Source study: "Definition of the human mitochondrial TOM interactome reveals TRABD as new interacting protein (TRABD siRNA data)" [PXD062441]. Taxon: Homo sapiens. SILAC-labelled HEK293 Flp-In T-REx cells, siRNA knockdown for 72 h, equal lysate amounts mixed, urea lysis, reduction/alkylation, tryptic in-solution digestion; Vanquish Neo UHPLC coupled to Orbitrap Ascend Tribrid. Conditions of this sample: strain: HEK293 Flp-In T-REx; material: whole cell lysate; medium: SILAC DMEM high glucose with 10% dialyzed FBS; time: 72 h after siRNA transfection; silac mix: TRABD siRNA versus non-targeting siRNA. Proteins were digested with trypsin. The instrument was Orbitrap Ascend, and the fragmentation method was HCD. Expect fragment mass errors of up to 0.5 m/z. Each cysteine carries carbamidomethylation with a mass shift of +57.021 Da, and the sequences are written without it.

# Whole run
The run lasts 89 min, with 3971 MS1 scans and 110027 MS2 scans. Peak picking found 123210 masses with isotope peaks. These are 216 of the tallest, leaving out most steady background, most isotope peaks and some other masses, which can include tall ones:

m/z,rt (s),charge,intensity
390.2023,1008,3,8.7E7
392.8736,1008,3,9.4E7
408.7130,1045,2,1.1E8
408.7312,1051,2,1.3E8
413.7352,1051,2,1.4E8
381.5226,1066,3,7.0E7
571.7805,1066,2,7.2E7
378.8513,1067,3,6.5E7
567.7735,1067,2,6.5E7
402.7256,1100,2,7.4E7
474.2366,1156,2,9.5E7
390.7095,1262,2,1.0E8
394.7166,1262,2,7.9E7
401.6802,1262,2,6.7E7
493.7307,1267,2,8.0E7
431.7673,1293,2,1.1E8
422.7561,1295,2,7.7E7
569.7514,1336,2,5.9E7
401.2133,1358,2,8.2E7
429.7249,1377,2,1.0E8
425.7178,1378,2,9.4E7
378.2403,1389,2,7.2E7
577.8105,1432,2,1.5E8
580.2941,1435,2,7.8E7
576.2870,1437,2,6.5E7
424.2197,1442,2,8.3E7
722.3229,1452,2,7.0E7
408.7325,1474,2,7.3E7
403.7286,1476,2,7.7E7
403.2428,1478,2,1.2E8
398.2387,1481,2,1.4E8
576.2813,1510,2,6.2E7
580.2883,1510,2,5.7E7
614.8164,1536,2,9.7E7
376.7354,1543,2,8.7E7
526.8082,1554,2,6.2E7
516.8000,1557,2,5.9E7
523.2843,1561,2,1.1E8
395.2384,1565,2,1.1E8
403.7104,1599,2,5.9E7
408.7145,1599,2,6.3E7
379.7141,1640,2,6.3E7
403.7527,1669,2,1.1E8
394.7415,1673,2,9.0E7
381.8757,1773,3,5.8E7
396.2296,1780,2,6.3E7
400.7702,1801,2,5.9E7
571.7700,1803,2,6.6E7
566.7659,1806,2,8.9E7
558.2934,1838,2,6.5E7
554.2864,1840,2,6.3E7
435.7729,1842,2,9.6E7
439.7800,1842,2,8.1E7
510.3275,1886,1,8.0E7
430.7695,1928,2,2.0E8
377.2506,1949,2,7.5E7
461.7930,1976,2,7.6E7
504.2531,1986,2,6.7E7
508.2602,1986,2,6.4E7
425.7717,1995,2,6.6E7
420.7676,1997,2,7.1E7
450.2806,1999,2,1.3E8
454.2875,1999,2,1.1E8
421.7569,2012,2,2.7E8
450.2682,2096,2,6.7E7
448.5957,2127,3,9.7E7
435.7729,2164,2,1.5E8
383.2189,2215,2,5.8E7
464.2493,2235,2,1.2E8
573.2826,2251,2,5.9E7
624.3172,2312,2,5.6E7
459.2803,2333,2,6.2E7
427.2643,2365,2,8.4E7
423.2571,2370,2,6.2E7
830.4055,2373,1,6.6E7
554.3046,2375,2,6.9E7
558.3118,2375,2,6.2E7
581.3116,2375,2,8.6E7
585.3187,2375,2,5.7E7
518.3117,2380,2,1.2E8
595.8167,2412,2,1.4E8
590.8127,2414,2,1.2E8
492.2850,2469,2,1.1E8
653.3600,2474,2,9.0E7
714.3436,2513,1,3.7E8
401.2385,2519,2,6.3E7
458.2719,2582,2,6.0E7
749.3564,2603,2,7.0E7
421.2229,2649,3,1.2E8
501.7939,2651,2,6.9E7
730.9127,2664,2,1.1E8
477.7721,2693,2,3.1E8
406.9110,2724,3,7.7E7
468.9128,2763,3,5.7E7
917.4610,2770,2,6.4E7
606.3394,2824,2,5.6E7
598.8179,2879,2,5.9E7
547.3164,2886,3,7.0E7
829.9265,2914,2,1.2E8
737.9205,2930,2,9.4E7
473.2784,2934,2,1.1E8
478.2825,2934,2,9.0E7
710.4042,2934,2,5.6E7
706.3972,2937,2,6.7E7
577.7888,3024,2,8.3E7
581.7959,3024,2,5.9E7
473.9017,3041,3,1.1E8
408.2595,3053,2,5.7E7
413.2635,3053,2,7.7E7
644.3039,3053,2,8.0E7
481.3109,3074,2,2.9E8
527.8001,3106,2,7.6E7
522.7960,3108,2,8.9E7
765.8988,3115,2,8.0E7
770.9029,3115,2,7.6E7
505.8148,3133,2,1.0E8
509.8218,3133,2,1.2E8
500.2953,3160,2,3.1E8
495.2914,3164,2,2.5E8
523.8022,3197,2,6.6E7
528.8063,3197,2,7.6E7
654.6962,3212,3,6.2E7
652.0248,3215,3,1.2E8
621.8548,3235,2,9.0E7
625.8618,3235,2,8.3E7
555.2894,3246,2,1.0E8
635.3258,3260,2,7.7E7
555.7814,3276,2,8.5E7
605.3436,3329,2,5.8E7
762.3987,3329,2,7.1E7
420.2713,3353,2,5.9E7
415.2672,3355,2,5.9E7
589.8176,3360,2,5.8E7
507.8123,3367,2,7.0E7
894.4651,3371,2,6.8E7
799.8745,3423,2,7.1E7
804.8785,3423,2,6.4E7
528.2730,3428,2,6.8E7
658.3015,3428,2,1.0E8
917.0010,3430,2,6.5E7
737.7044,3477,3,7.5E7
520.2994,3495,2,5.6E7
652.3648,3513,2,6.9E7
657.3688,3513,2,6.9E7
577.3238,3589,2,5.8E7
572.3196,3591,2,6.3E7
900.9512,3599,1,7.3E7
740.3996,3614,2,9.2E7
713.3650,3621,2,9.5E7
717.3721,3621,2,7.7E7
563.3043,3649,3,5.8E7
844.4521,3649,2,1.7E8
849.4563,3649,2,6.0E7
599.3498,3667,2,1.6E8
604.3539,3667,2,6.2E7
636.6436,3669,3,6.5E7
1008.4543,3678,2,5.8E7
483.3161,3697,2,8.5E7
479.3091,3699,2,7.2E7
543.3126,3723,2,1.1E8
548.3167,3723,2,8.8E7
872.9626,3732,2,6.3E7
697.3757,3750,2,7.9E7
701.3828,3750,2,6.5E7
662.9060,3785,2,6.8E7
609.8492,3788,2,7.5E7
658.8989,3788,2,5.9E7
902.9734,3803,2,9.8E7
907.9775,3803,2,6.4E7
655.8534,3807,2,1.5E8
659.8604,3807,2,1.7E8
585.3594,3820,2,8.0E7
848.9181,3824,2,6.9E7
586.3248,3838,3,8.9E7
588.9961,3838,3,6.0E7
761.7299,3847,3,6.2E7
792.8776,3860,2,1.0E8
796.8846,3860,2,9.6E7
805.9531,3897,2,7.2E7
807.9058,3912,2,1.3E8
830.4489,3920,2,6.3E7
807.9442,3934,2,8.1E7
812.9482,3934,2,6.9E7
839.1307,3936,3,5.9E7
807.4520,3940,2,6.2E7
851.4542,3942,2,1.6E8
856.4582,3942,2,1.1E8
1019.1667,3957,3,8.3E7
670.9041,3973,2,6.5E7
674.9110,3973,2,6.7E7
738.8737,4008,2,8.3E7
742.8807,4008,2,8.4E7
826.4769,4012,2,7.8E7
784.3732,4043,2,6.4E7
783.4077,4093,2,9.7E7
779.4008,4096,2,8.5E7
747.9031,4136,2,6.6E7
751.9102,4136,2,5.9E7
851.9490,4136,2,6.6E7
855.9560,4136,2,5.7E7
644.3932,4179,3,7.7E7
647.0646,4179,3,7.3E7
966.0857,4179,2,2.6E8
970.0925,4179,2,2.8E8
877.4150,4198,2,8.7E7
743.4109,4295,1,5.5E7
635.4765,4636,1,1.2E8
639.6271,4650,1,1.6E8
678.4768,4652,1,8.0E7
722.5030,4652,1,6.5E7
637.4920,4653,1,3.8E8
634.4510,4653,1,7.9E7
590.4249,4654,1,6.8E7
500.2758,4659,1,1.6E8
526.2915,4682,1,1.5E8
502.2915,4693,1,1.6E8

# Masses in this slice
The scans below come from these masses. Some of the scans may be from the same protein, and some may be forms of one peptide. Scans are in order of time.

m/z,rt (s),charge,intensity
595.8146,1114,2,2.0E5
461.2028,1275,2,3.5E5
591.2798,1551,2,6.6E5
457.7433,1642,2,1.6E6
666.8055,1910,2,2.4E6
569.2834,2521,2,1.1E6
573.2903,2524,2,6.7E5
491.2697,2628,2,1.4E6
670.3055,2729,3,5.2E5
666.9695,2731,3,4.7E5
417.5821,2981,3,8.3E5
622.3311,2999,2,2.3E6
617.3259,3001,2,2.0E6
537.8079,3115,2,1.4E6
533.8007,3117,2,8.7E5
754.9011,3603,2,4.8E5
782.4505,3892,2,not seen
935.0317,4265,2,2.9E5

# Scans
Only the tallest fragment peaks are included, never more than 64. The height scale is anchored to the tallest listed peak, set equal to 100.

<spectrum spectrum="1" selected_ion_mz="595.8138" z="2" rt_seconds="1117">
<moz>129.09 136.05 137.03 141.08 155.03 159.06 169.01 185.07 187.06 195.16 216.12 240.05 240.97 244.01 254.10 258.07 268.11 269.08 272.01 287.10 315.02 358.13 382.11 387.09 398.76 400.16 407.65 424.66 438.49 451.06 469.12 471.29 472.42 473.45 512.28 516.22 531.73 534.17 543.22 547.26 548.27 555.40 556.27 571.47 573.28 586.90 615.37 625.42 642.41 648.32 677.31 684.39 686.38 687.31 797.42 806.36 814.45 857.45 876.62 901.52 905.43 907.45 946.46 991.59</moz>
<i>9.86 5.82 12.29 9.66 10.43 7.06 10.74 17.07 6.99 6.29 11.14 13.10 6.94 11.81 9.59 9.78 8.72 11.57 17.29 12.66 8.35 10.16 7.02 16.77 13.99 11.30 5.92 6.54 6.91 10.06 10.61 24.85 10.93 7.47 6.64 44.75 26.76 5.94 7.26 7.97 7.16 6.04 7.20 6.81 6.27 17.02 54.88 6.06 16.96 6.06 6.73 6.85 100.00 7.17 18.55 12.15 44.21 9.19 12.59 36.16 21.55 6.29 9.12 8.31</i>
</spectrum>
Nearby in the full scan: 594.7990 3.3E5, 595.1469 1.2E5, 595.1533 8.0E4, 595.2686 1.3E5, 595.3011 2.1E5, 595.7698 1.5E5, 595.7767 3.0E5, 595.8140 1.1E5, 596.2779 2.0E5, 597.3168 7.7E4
Peak annotations: y9^2 (531.73), precursor-H2O^2 (586.90), a4 (287.10), y7 (876.62), y1-H2O (137.03), y1 (155.03), b2 (129.09), b4 (315.02), y8 (991.59), b6 (543.22), y4 (512.28), b9 (907.45), y5 (648.32)
Best candidate: GAADVEK[Label:13C(6)15N(2)]VEEK[Label:13C(6)15N(2)] (confidence 65%)

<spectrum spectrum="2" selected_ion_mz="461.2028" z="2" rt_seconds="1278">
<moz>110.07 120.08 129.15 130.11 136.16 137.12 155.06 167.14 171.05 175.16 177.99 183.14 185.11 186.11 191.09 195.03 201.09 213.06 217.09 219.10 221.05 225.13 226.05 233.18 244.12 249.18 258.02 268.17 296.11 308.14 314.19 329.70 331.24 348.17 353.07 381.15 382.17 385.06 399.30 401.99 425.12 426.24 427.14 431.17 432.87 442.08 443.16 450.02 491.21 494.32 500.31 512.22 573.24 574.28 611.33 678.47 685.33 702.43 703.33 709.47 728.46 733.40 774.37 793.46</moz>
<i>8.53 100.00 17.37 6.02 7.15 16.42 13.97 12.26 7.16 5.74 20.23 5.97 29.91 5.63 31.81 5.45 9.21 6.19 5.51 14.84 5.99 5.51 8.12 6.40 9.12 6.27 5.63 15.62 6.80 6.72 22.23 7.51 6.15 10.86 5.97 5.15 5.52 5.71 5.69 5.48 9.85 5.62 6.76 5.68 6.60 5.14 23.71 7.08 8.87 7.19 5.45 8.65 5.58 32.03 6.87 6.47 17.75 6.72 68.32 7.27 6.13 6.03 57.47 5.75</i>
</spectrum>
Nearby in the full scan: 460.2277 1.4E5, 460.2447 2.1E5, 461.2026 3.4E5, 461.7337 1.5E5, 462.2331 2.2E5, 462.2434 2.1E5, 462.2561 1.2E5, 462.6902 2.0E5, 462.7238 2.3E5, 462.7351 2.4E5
Peak annotations: y5 (703.33), y6 (774.37), y4 (574.28), a2 (191.09), y1 (185.11), y3 (443.16), y2 (314.19), y5-H2O (685.33), b2 (219.10), y1-H2O (167.14), b3 (348.17), y3-H2O (425.12), b2-H2O (201.09)
Best candidate: FAEMEER[Label:13C(6)15N(4)] (confidence 99%)

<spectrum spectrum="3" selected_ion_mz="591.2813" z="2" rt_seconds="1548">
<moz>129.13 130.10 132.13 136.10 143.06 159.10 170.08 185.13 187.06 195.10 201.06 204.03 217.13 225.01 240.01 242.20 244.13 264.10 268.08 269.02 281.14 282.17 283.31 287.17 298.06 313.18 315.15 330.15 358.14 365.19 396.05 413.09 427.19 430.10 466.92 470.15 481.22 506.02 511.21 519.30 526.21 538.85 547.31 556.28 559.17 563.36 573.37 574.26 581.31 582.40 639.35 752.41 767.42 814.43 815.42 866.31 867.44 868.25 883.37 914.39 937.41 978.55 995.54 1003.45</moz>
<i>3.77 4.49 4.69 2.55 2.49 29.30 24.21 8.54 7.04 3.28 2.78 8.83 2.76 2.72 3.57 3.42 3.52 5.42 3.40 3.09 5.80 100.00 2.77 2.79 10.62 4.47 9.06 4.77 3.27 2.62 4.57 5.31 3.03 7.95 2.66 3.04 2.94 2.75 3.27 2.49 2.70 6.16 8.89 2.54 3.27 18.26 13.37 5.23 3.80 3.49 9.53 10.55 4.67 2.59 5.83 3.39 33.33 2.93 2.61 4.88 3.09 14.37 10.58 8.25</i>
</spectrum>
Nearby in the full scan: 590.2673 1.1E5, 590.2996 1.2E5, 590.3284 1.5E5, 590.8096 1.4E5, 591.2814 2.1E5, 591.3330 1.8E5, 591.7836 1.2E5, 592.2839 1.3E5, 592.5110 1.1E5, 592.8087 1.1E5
Peak annotations: y2 (282.17), y7 (867.44), y8-NH3 (978.55), b2-NH3 (298.06), y8 (995.54), y6 (752.41), y5 (639.35), b2 (315.15), y1 (185.13), b3 (430.10), b3-NH3 (413.09), b6-H2O (767.42), y4 (511.21), y7 isotope (868.25), a2 (287.17), b4-NH3 (526.21), b7-NH3 (883.37)
Best candidate: WQDIQNDPR[Label:13C(6)15N(4)] (confidence 99%)

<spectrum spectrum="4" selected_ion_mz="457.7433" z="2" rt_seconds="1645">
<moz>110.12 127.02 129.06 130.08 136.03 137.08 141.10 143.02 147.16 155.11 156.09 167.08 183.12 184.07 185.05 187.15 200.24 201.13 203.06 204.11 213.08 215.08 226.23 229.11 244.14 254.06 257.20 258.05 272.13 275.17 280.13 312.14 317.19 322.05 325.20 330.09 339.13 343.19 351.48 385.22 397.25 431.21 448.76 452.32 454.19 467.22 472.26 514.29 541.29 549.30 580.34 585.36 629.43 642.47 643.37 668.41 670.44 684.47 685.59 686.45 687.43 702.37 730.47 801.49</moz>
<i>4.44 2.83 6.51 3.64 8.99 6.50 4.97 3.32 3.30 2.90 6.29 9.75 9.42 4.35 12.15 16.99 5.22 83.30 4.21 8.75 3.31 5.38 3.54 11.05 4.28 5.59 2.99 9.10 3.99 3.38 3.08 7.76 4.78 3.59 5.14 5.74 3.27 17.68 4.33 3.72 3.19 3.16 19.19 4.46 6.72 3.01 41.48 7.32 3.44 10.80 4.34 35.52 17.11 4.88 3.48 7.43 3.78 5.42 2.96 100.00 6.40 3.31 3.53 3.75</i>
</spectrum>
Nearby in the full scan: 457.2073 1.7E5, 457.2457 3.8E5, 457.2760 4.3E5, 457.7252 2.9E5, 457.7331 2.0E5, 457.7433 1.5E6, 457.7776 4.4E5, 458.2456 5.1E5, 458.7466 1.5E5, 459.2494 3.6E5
Peak annotations: y6 (686.45), a2 (201.13), y4 (472.26), y5 (585.36), precursor-H2O^2 (448.76), y3 (343.19), y1 (185.05), b2 (229.11), y1-H2O (167.08), b3-H2O (312.14), y6-H2O (668.41), y4-H2O (454.19), y6 isotope (687.43), b3 (330.09), y3-H2O (325.20), y2 (272.13), b7 (730.47), b6 (643.37), a7 (702.37)
Best candidate: DITLEASR[Label:13C(6)15N(4)] (confidence 99%)

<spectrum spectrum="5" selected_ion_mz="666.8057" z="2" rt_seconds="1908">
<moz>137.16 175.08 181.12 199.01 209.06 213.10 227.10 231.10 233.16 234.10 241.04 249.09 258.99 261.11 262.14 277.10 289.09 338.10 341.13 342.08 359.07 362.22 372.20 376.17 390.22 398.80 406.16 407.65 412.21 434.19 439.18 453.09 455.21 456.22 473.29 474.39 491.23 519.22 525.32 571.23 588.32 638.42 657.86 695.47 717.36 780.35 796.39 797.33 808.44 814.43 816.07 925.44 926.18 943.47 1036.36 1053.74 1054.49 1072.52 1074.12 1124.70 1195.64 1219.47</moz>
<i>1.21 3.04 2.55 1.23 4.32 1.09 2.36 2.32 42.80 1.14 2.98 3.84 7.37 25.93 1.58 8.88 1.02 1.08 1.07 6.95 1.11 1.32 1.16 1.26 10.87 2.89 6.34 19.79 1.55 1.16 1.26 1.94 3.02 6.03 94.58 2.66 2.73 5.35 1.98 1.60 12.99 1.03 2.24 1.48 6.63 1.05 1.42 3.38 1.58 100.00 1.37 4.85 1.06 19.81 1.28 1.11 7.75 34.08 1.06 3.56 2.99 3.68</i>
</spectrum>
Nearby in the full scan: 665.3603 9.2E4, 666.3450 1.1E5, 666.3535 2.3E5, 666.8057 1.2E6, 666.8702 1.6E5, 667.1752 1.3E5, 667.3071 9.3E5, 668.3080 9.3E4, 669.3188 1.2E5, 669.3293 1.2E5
Peak annotations: y7 (814.43), y4 (473.29), a2 (233.16), y9 (1072.52), b2 (261.11), y8 (943.47), y7^2 (407.65), y5 (588.32), b3 (390.22), y9-H2O (1054.49), y4-NH3 (456.22), b4 (519.22), y8-H2O (925.44), y10 (1219.47), y7-NH3 (797.33), y1 (175.08), y4-H2O (455.21), y7-H2O^2 (398.80), a4 (491.23), y4 isotope (474.39), precursor-H2O^2 (657.86)
Best candidate: LFEEPEDPSNR (confidence 99%)

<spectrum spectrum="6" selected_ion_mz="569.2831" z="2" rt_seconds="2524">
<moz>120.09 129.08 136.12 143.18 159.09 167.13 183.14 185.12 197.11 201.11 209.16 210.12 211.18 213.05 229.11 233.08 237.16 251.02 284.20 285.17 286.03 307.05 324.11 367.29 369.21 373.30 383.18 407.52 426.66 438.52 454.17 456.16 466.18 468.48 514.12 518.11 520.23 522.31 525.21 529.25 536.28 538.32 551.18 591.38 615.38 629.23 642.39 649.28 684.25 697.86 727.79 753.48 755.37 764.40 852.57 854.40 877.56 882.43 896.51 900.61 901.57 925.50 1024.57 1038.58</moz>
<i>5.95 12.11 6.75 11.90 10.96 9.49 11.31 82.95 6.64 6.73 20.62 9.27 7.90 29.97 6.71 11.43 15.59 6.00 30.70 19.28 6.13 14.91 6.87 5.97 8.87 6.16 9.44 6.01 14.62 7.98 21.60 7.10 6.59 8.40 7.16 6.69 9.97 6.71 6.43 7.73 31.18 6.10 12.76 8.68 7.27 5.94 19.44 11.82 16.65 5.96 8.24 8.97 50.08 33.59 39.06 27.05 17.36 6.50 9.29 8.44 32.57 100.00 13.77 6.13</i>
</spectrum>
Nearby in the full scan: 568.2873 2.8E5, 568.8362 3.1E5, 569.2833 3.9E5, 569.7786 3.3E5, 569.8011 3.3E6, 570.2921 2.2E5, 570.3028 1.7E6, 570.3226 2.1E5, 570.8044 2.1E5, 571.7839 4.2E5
Peak annotations: y8 (925.50), a2 (185.12), y6 (755.37), b3 (284.20), b2 (213.05), y7 (854.40), y3 or b5 (454.17), y5 or b7 (684.25), y2 (307.05), y4-H2O or b6-H2O (551.18), y1-H2O (129.08), b4 (383.18), y9 (1038.58), immonium F (120.09)
Best candidate: VIAVADDFCK (confidence 99%)

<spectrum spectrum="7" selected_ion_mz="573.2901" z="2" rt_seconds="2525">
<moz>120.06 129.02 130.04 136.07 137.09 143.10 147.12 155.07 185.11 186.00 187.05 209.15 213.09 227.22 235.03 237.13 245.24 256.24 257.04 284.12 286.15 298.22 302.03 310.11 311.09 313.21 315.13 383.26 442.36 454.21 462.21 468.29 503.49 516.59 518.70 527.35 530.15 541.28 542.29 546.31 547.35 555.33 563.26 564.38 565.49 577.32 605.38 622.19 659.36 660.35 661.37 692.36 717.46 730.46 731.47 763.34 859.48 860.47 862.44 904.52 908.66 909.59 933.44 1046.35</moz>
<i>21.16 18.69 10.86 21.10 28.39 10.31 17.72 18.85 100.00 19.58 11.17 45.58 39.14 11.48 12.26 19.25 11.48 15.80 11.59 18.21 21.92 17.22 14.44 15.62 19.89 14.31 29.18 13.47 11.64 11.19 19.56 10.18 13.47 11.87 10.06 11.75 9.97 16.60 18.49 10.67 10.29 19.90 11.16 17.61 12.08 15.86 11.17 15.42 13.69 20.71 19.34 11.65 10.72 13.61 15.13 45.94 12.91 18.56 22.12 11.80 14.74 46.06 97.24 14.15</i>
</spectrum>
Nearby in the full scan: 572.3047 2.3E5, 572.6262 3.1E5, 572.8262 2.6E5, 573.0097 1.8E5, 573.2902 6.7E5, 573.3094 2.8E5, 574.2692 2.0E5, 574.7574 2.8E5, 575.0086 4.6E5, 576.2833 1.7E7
Against scan 6, this peptide measures about 8.01 Da heavier. The peaks in common include that scan's b2, b3 and b4. Moved by the same mass: that scan's y2 to 315.13, y6 to 763.34, y7 to 862.44, y8 to 933.44, y9 to 1046.35.
Peak annotations: a2 (185.11), y8 (933.44), y6 (763.34), b2 (213.09), y2 (315.13), y1-H2O (137.09), y7 (862.44), immonium F (120.06), y3 (462.21), y1 (155.07), b3 (284.12), precursor-H2O^2 (564.38), y4 (577.32), a3 (256.24), y9 (1046.35), b4 (383.26), y5 (692.36), b5 (454.21)
Best candidate: VIAVADDFCK[Label:13C(6)15N(2)] (confidence 99%)

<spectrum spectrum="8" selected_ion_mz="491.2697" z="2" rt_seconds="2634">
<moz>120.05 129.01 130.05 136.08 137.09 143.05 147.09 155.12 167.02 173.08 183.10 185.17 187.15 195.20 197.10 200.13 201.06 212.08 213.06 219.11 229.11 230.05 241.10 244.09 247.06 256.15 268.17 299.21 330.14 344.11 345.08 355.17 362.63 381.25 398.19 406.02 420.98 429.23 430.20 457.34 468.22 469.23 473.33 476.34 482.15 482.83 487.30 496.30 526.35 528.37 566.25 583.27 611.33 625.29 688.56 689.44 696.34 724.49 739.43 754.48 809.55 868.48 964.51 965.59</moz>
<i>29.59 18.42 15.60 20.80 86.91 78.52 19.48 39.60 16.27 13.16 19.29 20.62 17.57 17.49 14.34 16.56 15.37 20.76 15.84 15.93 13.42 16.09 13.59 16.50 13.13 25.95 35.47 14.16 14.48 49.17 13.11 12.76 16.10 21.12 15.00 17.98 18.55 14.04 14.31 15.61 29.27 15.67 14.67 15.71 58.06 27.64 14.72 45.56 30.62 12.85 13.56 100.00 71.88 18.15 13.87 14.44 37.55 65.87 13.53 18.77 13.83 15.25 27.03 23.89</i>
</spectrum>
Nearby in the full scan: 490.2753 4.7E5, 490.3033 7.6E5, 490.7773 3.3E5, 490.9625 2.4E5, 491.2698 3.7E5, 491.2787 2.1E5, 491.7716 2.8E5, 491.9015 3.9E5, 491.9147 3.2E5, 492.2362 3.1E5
Peak annotations: b5-H2O (583.27), y1-H2O (137.09), y5 (611.33), y6 (724.49), precursor-H2O^2 (482.15), y4 (496.30), y1 (155.12), b6-H2O (696.34), y2 (268.17), b4-H2O (468.22), y3 (381.25), a2 (230.05), b2-NH3 (241.10)
Best candidate: QELDDILK[Label:13C(6)15N(2)] (confidence 99%)

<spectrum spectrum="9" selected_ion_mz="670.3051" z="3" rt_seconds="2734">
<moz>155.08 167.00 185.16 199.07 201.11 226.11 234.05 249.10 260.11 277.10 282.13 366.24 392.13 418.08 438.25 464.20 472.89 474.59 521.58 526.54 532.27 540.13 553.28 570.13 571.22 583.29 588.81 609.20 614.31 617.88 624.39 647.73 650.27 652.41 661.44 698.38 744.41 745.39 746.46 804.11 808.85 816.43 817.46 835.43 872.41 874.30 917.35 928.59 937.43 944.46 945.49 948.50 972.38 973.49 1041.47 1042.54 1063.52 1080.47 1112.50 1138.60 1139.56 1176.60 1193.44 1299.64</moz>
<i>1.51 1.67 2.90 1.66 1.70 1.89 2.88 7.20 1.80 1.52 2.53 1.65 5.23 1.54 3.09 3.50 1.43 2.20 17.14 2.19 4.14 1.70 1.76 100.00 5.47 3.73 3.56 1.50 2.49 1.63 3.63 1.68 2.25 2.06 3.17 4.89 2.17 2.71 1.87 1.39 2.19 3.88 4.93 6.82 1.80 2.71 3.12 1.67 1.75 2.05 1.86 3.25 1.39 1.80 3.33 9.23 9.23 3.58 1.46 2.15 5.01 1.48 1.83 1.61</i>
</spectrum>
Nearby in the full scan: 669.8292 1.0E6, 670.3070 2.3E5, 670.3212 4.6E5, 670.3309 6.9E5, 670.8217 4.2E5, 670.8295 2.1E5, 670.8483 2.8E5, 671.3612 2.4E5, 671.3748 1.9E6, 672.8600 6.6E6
Peak annotations: y6 (624.39), y4 (438.25), y1 (185.16), y2 (282.13), b9 (937.43)
Best candidate: HLCEPGADGAETFADGVPR[Label:13C(6)15N(4)] (confidence 90%)

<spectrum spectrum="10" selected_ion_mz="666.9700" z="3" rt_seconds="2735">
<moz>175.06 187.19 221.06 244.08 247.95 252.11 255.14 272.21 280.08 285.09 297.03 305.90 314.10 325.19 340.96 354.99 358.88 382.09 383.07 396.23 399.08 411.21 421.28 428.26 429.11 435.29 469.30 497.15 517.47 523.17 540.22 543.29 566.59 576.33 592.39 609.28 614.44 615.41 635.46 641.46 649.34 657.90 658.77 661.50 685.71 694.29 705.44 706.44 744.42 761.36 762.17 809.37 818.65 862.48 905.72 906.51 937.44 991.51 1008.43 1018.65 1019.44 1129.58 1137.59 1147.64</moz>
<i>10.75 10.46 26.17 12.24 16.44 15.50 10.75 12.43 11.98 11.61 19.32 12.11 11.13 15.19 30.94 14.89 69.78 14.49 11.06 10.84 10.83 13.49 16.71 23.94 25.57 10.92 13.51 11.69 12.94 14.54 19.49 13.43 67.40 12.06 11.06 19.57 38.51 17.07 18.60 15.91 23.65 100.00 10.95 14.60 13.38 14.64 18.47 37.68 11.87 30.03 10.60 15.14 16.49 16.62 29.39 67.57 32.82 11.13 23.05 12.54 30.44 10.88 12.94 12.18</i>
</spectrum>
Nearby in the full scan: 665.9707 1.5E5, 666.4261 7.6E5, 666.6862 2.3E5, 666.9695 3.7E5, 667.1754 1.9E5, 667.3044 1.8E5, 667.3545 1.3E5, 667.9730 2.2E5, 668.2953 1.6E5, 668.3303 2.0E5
Relative to scan 9, this peptide measures about 10.01 Da lighter. Recurring here: scan 9's b9. Shifted by that mass: that scan's y1 to 175.06, y2 to 272.21, y4 to 428.26, y6 to 614.44.
Peak annotations: y6 (614.44), b9 (937.44), y7 (761.36), y4 (428.26), b10 (1008.43), b4 (540.22), y6 isotope (615.41), y8 (862.48), b6 (694.29), b9^2 (469.30), b3 (411.21), y5 (543.29), b11 (1137.59), y2 (272.21), y7-NH3 (744.42), y9 (991.51), y2-NH3 (255.14), y1 (175.06), y7 isotope (762.17)
Best candidate: HLCEPGADGAETFADGVPR (confidence 99%)

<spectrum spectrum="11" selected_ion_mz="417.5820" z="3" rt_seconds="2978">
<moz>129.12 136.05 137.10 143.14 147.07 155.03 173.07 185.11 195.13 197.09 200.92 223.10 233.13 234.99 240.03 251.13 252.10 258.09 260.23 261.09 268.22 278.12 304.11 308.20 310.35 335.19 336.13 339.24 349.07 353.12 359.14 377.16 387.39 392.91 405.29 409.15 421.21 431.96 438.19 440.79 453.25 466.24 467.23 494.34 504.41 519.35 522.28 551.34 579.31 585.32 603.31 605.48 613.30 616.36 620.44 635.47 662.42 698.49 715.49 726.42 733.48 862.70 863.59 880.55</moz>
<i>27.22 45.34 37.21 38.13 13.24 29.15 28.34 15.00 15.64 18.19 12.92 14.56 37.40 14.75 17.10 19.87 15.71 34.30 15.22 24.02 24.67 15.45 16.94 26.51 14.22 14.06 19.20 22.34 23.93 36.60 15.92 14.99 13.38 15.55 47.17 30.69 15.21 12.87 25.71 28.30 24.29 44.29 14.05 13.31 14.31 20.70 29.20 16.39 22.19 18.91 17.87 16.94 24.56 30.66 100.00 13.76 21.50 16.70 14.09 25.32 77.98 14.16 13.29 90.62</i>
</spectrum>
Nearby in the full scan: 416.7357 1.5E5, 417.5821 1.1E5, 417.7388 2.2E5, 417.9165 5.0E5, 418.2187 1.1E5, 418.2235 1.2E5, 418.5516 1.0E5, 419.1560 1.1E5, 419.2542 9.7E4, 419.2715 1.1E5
Peak annotations: y5 (620.44), y7 (880.55), y6 (733.48), y3 (405.29), b3 (258.09), y1 (155.03), y7^2 (440.79), y2 (268.22), y4 (519.35)
Best candidate: ISGIFLTNHIK[Label:13C(6)15N(2)] (confidence 99%)

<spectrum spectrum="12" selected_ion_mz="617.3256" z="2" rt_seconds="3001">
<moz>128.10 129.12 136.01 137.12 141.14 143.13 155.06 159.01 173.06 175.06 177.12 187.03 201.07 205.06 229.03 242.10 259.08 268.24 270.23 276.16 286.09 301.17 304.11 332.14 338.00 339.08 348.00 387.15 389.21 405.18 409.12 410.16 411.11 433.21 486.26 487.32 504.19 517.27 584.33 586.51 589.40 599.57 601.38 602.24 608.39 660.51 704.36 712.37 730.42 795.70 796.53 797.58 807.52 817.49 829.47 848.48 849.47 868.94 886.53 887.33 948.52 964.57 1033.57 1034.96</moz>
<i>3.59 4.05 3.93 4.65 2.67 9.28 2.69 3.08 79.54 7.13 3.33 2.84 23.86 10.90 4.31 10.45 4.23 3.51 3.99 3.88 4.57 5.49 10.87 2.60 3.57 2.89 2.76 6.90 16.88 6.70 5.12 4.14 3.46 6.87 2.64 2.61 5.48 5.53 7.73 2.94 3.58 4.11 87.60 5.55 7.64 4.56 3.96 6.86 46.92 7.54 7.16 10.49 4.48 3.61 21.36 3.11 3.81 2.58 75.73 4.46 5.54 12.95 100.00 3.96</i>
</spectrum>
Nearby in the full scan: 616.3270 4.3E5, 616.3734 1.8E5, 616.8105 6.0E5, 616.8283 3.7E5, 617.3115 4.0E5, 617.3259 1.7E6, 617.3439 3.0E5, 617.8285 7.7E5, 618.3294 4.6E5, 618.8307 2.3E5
Peak annotations: y9 (1033.57), y5 (601.38), a2 (173.06), y8 (886.53), y6 (730.42), b2 (201.07), y7 (829.47), y3 (389.21), y5-NH3 (584.33), precursor-H2O^2 (608.39), y1 (175.06), b4-H2O (387.15), b4 (405.18), y5 isotope (602.24), y9^2 (517.27), y5^2 (301.17), y8 isotope (887.33), y2 (276.16), a8 (817.49)
Best candidate: TVFGVEPDLTR (confidence 99%)

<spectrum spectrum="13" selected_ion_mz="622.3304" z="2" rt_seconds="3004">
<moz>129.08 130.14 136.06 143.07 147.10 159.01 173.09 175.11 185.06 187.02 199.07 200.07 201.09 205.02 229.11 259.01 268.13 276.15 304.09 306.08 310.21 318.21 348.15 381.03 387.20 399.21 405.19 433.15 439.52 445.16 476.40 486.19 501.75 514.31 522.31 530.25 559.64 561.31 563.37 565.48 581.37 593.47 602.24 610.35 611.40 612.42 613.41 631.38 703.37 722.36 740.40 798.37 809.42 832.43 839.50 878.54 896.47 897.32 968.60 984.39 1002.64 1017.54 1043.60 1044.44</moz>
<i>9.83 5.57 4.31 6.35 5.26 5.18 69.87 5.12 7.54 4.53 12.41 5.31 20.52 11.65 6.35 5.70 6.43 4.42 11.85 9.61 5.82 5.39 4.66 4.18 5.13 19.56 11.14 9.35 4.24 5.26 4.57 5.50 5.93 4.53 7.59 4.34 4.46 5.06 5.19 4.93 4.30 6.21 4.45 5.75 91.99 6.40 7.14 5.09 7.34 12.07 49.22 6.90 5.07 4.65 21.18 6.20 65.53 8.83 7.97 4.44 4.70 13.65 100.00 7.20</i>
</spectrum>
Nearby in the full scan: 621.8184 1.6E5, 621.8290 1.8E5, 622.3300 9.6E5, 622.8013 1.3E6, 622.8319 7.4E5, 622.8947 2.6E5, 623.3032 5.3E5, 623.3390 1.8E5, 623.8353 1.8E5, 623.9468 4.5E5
Relative to scan 12, the neutral mass is about 10.01 Da heavier. Shared peaks include that scan's b2 and b4. Shifted by that mass, divided by the ion's charge: that scan's y1 to 185.06, y3 to 399.21, y5 to 611.40, y5^2 to 306.08, y6 to 740.40.
Peak annotations: y9 (1043.60), y5 (611.40), a2 (173.09), y8 (896.47), y6 (740.40), y7 (839.50), b2 (201.09), y3 (399.21), y6-H2O (722.36), b4 (405.19), y5^2 (306.08), y8 isotope (897.32), y9^2 (522.31), y1 (185.06), y9 isotope (1044.44), precursor-H2O^2 (613.41), y2-H2O (268.13), y5 isotope (612.42), y8-H2O (878.54), b5-H2O (486.19), b4-H2O (387.20), b3 (348.15), y4 (514.31)
Best candidate: TVFGVEPDLTR[Label:13C(6)15N(4)] (confidence 99%)

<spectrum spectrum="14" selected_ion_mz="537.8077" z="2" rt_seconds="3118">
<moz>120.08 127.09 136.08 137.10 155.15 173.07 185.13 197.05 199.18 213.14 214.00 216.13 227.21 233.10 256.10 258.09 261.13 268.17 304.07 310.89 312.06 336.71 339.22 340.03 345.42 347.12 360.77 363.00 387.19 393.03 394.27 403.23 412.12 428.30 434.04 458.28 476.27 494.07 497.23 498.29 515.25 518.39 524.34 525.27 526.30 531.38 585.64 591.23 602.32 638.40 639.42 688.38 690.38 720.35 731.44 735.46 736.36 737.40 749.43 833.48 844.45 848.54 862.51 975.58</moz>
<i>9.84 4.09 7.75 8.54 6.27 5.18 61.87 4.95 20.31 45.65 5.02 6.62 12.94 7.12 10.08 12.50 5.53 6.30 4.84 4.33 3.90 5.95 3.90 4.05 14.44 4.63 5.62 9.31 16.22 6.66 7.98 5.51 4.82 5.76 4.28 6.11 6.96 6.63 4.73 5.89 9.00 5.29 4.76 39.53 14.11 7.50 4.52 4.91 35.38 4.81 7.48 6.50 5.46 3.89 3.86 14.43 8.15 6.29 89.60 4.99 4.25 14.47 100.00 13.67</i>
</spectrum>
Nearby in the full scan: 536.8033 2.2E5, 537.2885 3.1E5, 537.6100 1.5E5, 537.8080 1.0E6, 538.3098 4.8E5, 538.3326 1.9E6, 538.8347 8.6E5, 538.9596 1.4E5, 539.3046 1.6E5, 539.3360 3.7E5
Peak annotations: y7 (862.51), y6 (749.43), a2 (185.13), b2 (213.14), y5 (602.32), y3 (387.19), y8 (975.58), y4^2 (258.09), y2 (256.10), immonium F (120.08), y4 (515.25), y1-H2O (137.10), b6 (688.38), y1 (155.15), y4-NH3 (498.29), y4-H2O (497.23), y7-H2O (844.45), y6-H2O (731.44)
Best candidate: VLIFSQMTK[Label:13C(6)15N(2)] (confidence 99%)

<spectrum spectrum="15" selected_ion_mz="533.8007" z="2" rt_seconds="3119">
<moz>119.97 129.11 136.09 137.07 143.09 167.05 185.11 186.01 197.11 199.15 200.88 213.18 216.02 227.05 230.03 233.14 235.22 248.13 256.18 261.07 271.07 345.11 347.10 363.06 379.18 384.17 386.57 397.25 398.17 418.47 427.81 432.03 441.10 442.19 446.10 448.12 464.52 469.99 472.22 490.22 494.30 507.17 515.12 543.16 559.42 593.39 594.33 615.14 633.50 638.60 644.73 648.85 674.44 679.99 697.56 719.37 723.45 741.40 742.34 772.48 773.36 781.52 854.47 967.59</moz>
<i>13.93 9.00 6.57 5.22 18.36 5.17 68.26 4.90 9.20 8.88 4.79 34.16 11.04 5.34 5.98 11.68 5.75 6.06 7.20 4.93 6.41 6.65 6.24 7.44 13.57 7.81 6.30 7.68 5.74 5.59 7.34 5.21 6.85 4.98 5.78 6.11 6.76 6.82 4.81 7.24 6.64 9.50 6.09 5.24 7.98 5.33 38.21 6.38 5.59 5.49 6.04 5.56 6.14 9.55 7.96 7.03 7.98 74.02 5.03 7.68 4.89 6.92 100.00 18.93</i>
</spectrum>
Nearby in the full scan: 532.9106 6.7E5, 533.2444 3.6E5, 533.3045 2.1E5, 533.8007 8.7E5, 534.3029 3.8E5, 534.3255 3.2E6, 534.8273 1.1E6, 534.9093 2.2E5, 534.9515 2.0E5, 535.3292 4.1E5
Relative to scan 14, this peptide measures about 8.01 Da lighter. Recurring here: that scan's b2. Moved by the same mass: that scan's y2 to 248.13, y3 to 379.18, y4 to 507.17, y5 to 594.33, y6 to 741.40.
Peak annotations: y7 (854.47), y6 (741.40), a2 (185.11), y5 (594.33), b2 (213.18), y8 (967.59), immonium F (119.97), y3 (379.18), y4 (507.17), y1-H2O (129.11), y6-H2O (723.45), y4-NH3 (490.22), y2 (248.13), y6 isotope (742.34)
Best candidate: VLIFSQMTK (confidence 99%)

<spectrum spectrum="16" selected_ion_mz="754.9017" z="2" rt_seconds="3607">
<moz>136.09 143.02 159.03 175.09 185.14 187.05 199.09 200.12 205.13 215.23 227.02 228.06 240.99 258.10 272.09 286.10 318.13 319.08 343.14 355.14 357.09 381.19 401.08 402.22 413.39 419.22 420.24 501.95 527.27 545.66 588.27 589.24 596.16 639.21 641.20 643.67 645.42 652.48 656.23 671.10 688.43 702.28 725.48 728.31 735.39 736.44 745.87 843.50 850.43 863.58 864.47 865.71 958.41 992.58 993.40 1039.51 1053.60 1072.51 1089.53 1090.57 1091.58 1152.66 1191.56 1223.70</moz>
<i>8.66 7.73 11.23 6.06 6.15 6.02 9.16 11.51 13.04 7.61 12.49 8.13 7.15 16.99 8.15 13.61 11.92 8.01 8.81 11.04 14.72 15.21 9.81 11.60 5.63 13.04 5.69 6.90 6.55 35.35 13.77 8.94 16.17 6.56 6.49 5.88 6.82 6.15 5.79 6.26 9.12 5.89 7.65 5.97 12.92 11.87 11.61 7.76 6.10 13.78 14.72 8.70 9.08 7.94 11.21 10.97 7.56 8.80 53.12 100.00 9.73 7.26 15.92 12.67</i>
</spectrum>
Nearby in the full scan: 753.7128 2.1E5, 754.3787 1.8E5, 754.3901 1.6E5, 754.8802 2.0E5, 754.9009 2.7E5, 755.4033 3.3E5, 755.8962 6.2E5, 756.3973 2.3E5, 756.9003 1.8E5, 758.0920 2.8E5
Peak annotations: a2 (258.10), y3 (381.19), b3 (357.09), b2 (286.10), y11 (1223.70), precursor-H2O^2 (745.87), y9 (1039.51), a8 (843.50), y6 (725.48), y10 (1152.66)
Best candidate: WVAIQSVSAWPEK[Label:13C(6)15N(2)] (confidence 45%)

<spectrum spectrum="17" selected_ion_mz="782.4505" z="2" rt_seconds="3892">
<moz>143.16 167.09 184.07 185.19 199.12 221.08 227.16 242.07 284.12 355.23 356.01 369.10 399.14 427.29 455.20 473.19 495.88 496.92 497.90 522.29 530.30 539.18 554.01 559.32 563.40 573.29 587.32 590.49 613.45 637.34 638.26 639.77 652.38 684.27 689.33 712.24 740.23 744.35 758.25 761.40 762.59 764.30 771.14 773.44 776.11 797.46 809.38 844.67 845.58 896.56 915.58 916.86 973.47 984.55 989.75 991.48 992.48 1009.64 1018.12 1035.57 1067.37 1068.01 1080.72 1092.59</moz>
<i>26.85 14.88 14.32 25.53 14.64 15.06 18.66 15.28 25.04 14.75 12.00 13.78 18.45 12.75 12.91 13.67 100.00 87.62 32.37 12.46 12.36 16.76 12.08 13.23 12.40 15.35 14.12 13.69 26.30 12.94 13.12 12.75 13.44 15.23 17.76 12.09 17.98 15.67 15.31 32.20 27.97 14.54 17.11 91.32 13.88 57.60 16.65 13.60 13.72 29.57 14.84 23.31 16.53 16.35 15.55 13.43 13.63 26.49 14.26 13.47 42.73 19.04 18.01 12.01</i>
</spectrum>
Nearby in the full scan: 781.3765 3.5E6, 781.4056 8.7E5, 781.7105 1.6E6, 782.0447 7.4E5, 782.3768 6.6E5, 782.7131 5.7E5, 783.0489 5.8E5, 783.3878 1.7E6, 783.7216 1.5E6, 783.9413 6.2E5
Peak annotations: precursor-H2O^2 (773.44), y6 (797.46), y7 (896.56), y8 or b9 (1009.64), y1 (185.19), b2 (227.16), y9 (1080.72), y5 (684.27)
Best candidate: LLEQALVIEEQLR[Label:13C(6)15N(4)] (confidence 99%)

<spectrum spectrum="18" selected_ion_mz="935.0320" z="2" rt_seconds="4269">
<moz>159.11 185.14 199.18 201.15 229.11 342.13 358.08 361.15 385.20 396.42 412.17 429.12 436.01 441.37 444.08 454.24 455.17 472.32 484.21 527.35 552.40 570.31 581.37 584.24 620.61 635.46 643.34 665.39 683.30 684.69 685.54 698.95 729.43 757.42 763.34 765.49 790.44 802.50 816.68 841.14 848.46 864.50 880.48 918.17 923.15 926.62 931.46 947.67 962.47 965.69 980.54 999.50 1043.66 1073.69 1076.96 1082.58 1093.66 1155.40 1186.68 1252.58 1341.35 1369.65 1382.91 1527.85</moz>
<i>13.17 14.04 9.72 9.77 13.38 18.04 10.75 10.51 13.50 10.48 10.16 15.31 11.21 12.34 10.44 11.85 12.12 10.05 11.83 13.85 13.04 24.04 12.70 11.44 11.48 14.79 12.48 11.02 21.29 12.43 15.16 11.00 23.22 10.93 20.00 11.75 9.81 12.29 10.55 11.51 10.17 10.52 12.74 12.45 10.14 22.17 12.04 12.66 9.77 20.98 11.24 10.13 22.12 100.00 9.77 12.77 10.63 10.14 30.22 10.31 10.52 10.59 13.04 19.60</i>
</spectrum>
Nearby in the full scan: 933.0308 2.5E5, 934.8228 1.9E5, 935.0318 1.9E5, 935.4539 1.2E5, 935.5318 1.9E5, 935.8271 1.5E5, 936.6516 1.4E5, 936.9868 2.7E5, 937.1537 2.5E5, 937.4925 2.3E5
Peak annotations: y9 (1073.69), y10 (1186.68), b5 (570.31), b6 (683.30), y13 (1527.85), b3 (342.13), y1 (185.14), y3 (385.20), b2 (229.11), b4 (455.17), y4 (484.21), b6-H2O (665.39), a2 (201.15)
Best candidate: EVILDLIPYESIVVTR[Label:13C(6)15N(4)] (confidence 99%)

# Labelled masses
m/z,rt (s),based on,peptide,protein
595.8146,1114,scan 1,GAADVEK[Label:13C(6)15N(2)]VEEK[Label:13C(6)15N(2)] (uncertain),"CHD4, if the peptide is right"
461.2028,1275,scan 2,FAEMEER[Label:13C(6)15N(4)],CHD4
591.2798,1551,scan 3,WQDIQNDPR[Label:13C(6)15N(4)],CHD4 (or a close relative)
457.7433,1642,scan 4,DITLEASR[Label:13C(6)15N(4)],PPP2R2A
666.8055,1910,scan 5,LFEEPEDPSNR,PPP2R2A (or a close relative)
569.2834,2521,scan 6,VIAVADDFCK,EML4
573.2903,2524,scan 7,VIAVADDFCK[Label:13C(6)15N(2)],EML4
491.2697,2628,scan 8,QELDDILK[Label:13C(6)15N(2)],CHD4 (or a close relative)
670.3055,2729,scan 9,HLCEPGADGAETFADGVPR[Label:13C(6)15N(4)],CHD4 (or a close relative)
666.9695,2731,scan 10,HLCEPGADGAETFADGVPR,CHD4 (or a close relative)
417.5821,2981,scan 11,ISGIFLTNHIK[Label:13C(6)15N(2)],QSOX2
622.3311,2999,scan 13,TVFGVEPDLTR[Label:13C(6)15N(4)],CNDP2
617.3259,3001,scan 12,TVFGVEPDLTR,CNDP2
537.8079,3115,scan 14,VLIFSQMTK[Label:13C(6)15N(2)],CHD4 (or a close relative)
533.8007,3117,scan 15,VLIFSQMTK,CHD4 (or a close relative)
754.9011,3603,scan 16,WVAIQSVSAWPEK[Label:13C(6)15N(2)] (only a guess),"CNDP2, if the peptide is right"
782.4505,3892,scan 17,LLEQALVIEEQLR[Label:13C(6)15N(4)],CHD4 (or a close relative)
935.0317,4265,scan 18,EVILDLIPYESIVVTR[Label:13C(6)15N(4)],QSOX2

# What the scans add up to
- Scans 2, 3, 8, 9, 10, 14, 15 and 17: 6 peptides of Chromodomain-helicase-DNA-binding protein 4 (CHD4, Q14839). These scans cover residues 605-611, 1069-1077, 1213-1220, 1466-1484, 1749-1757 and 1788-1800 of its 1912 residues. 5 of the peptides could also come from a close relative. Scan 1 may belong here too.
- Scans 4 and 5: 2 peptides of Serine/threonine-protein phosphatase 2A 55 kDa regulatory subunit B alpha isoform (PPP2R2A, P63151). These scans cover residues 268-278 and 376-383 of its 447 residues. 1 of the peptides could also come from a close relative.
- Scans 11 and 18: 2 peptides of Sulfhydryl oxidase 2 (QSOX2, Q6ZRP7). These scans cover residues 225-240 and 404-414 of its 698 residues.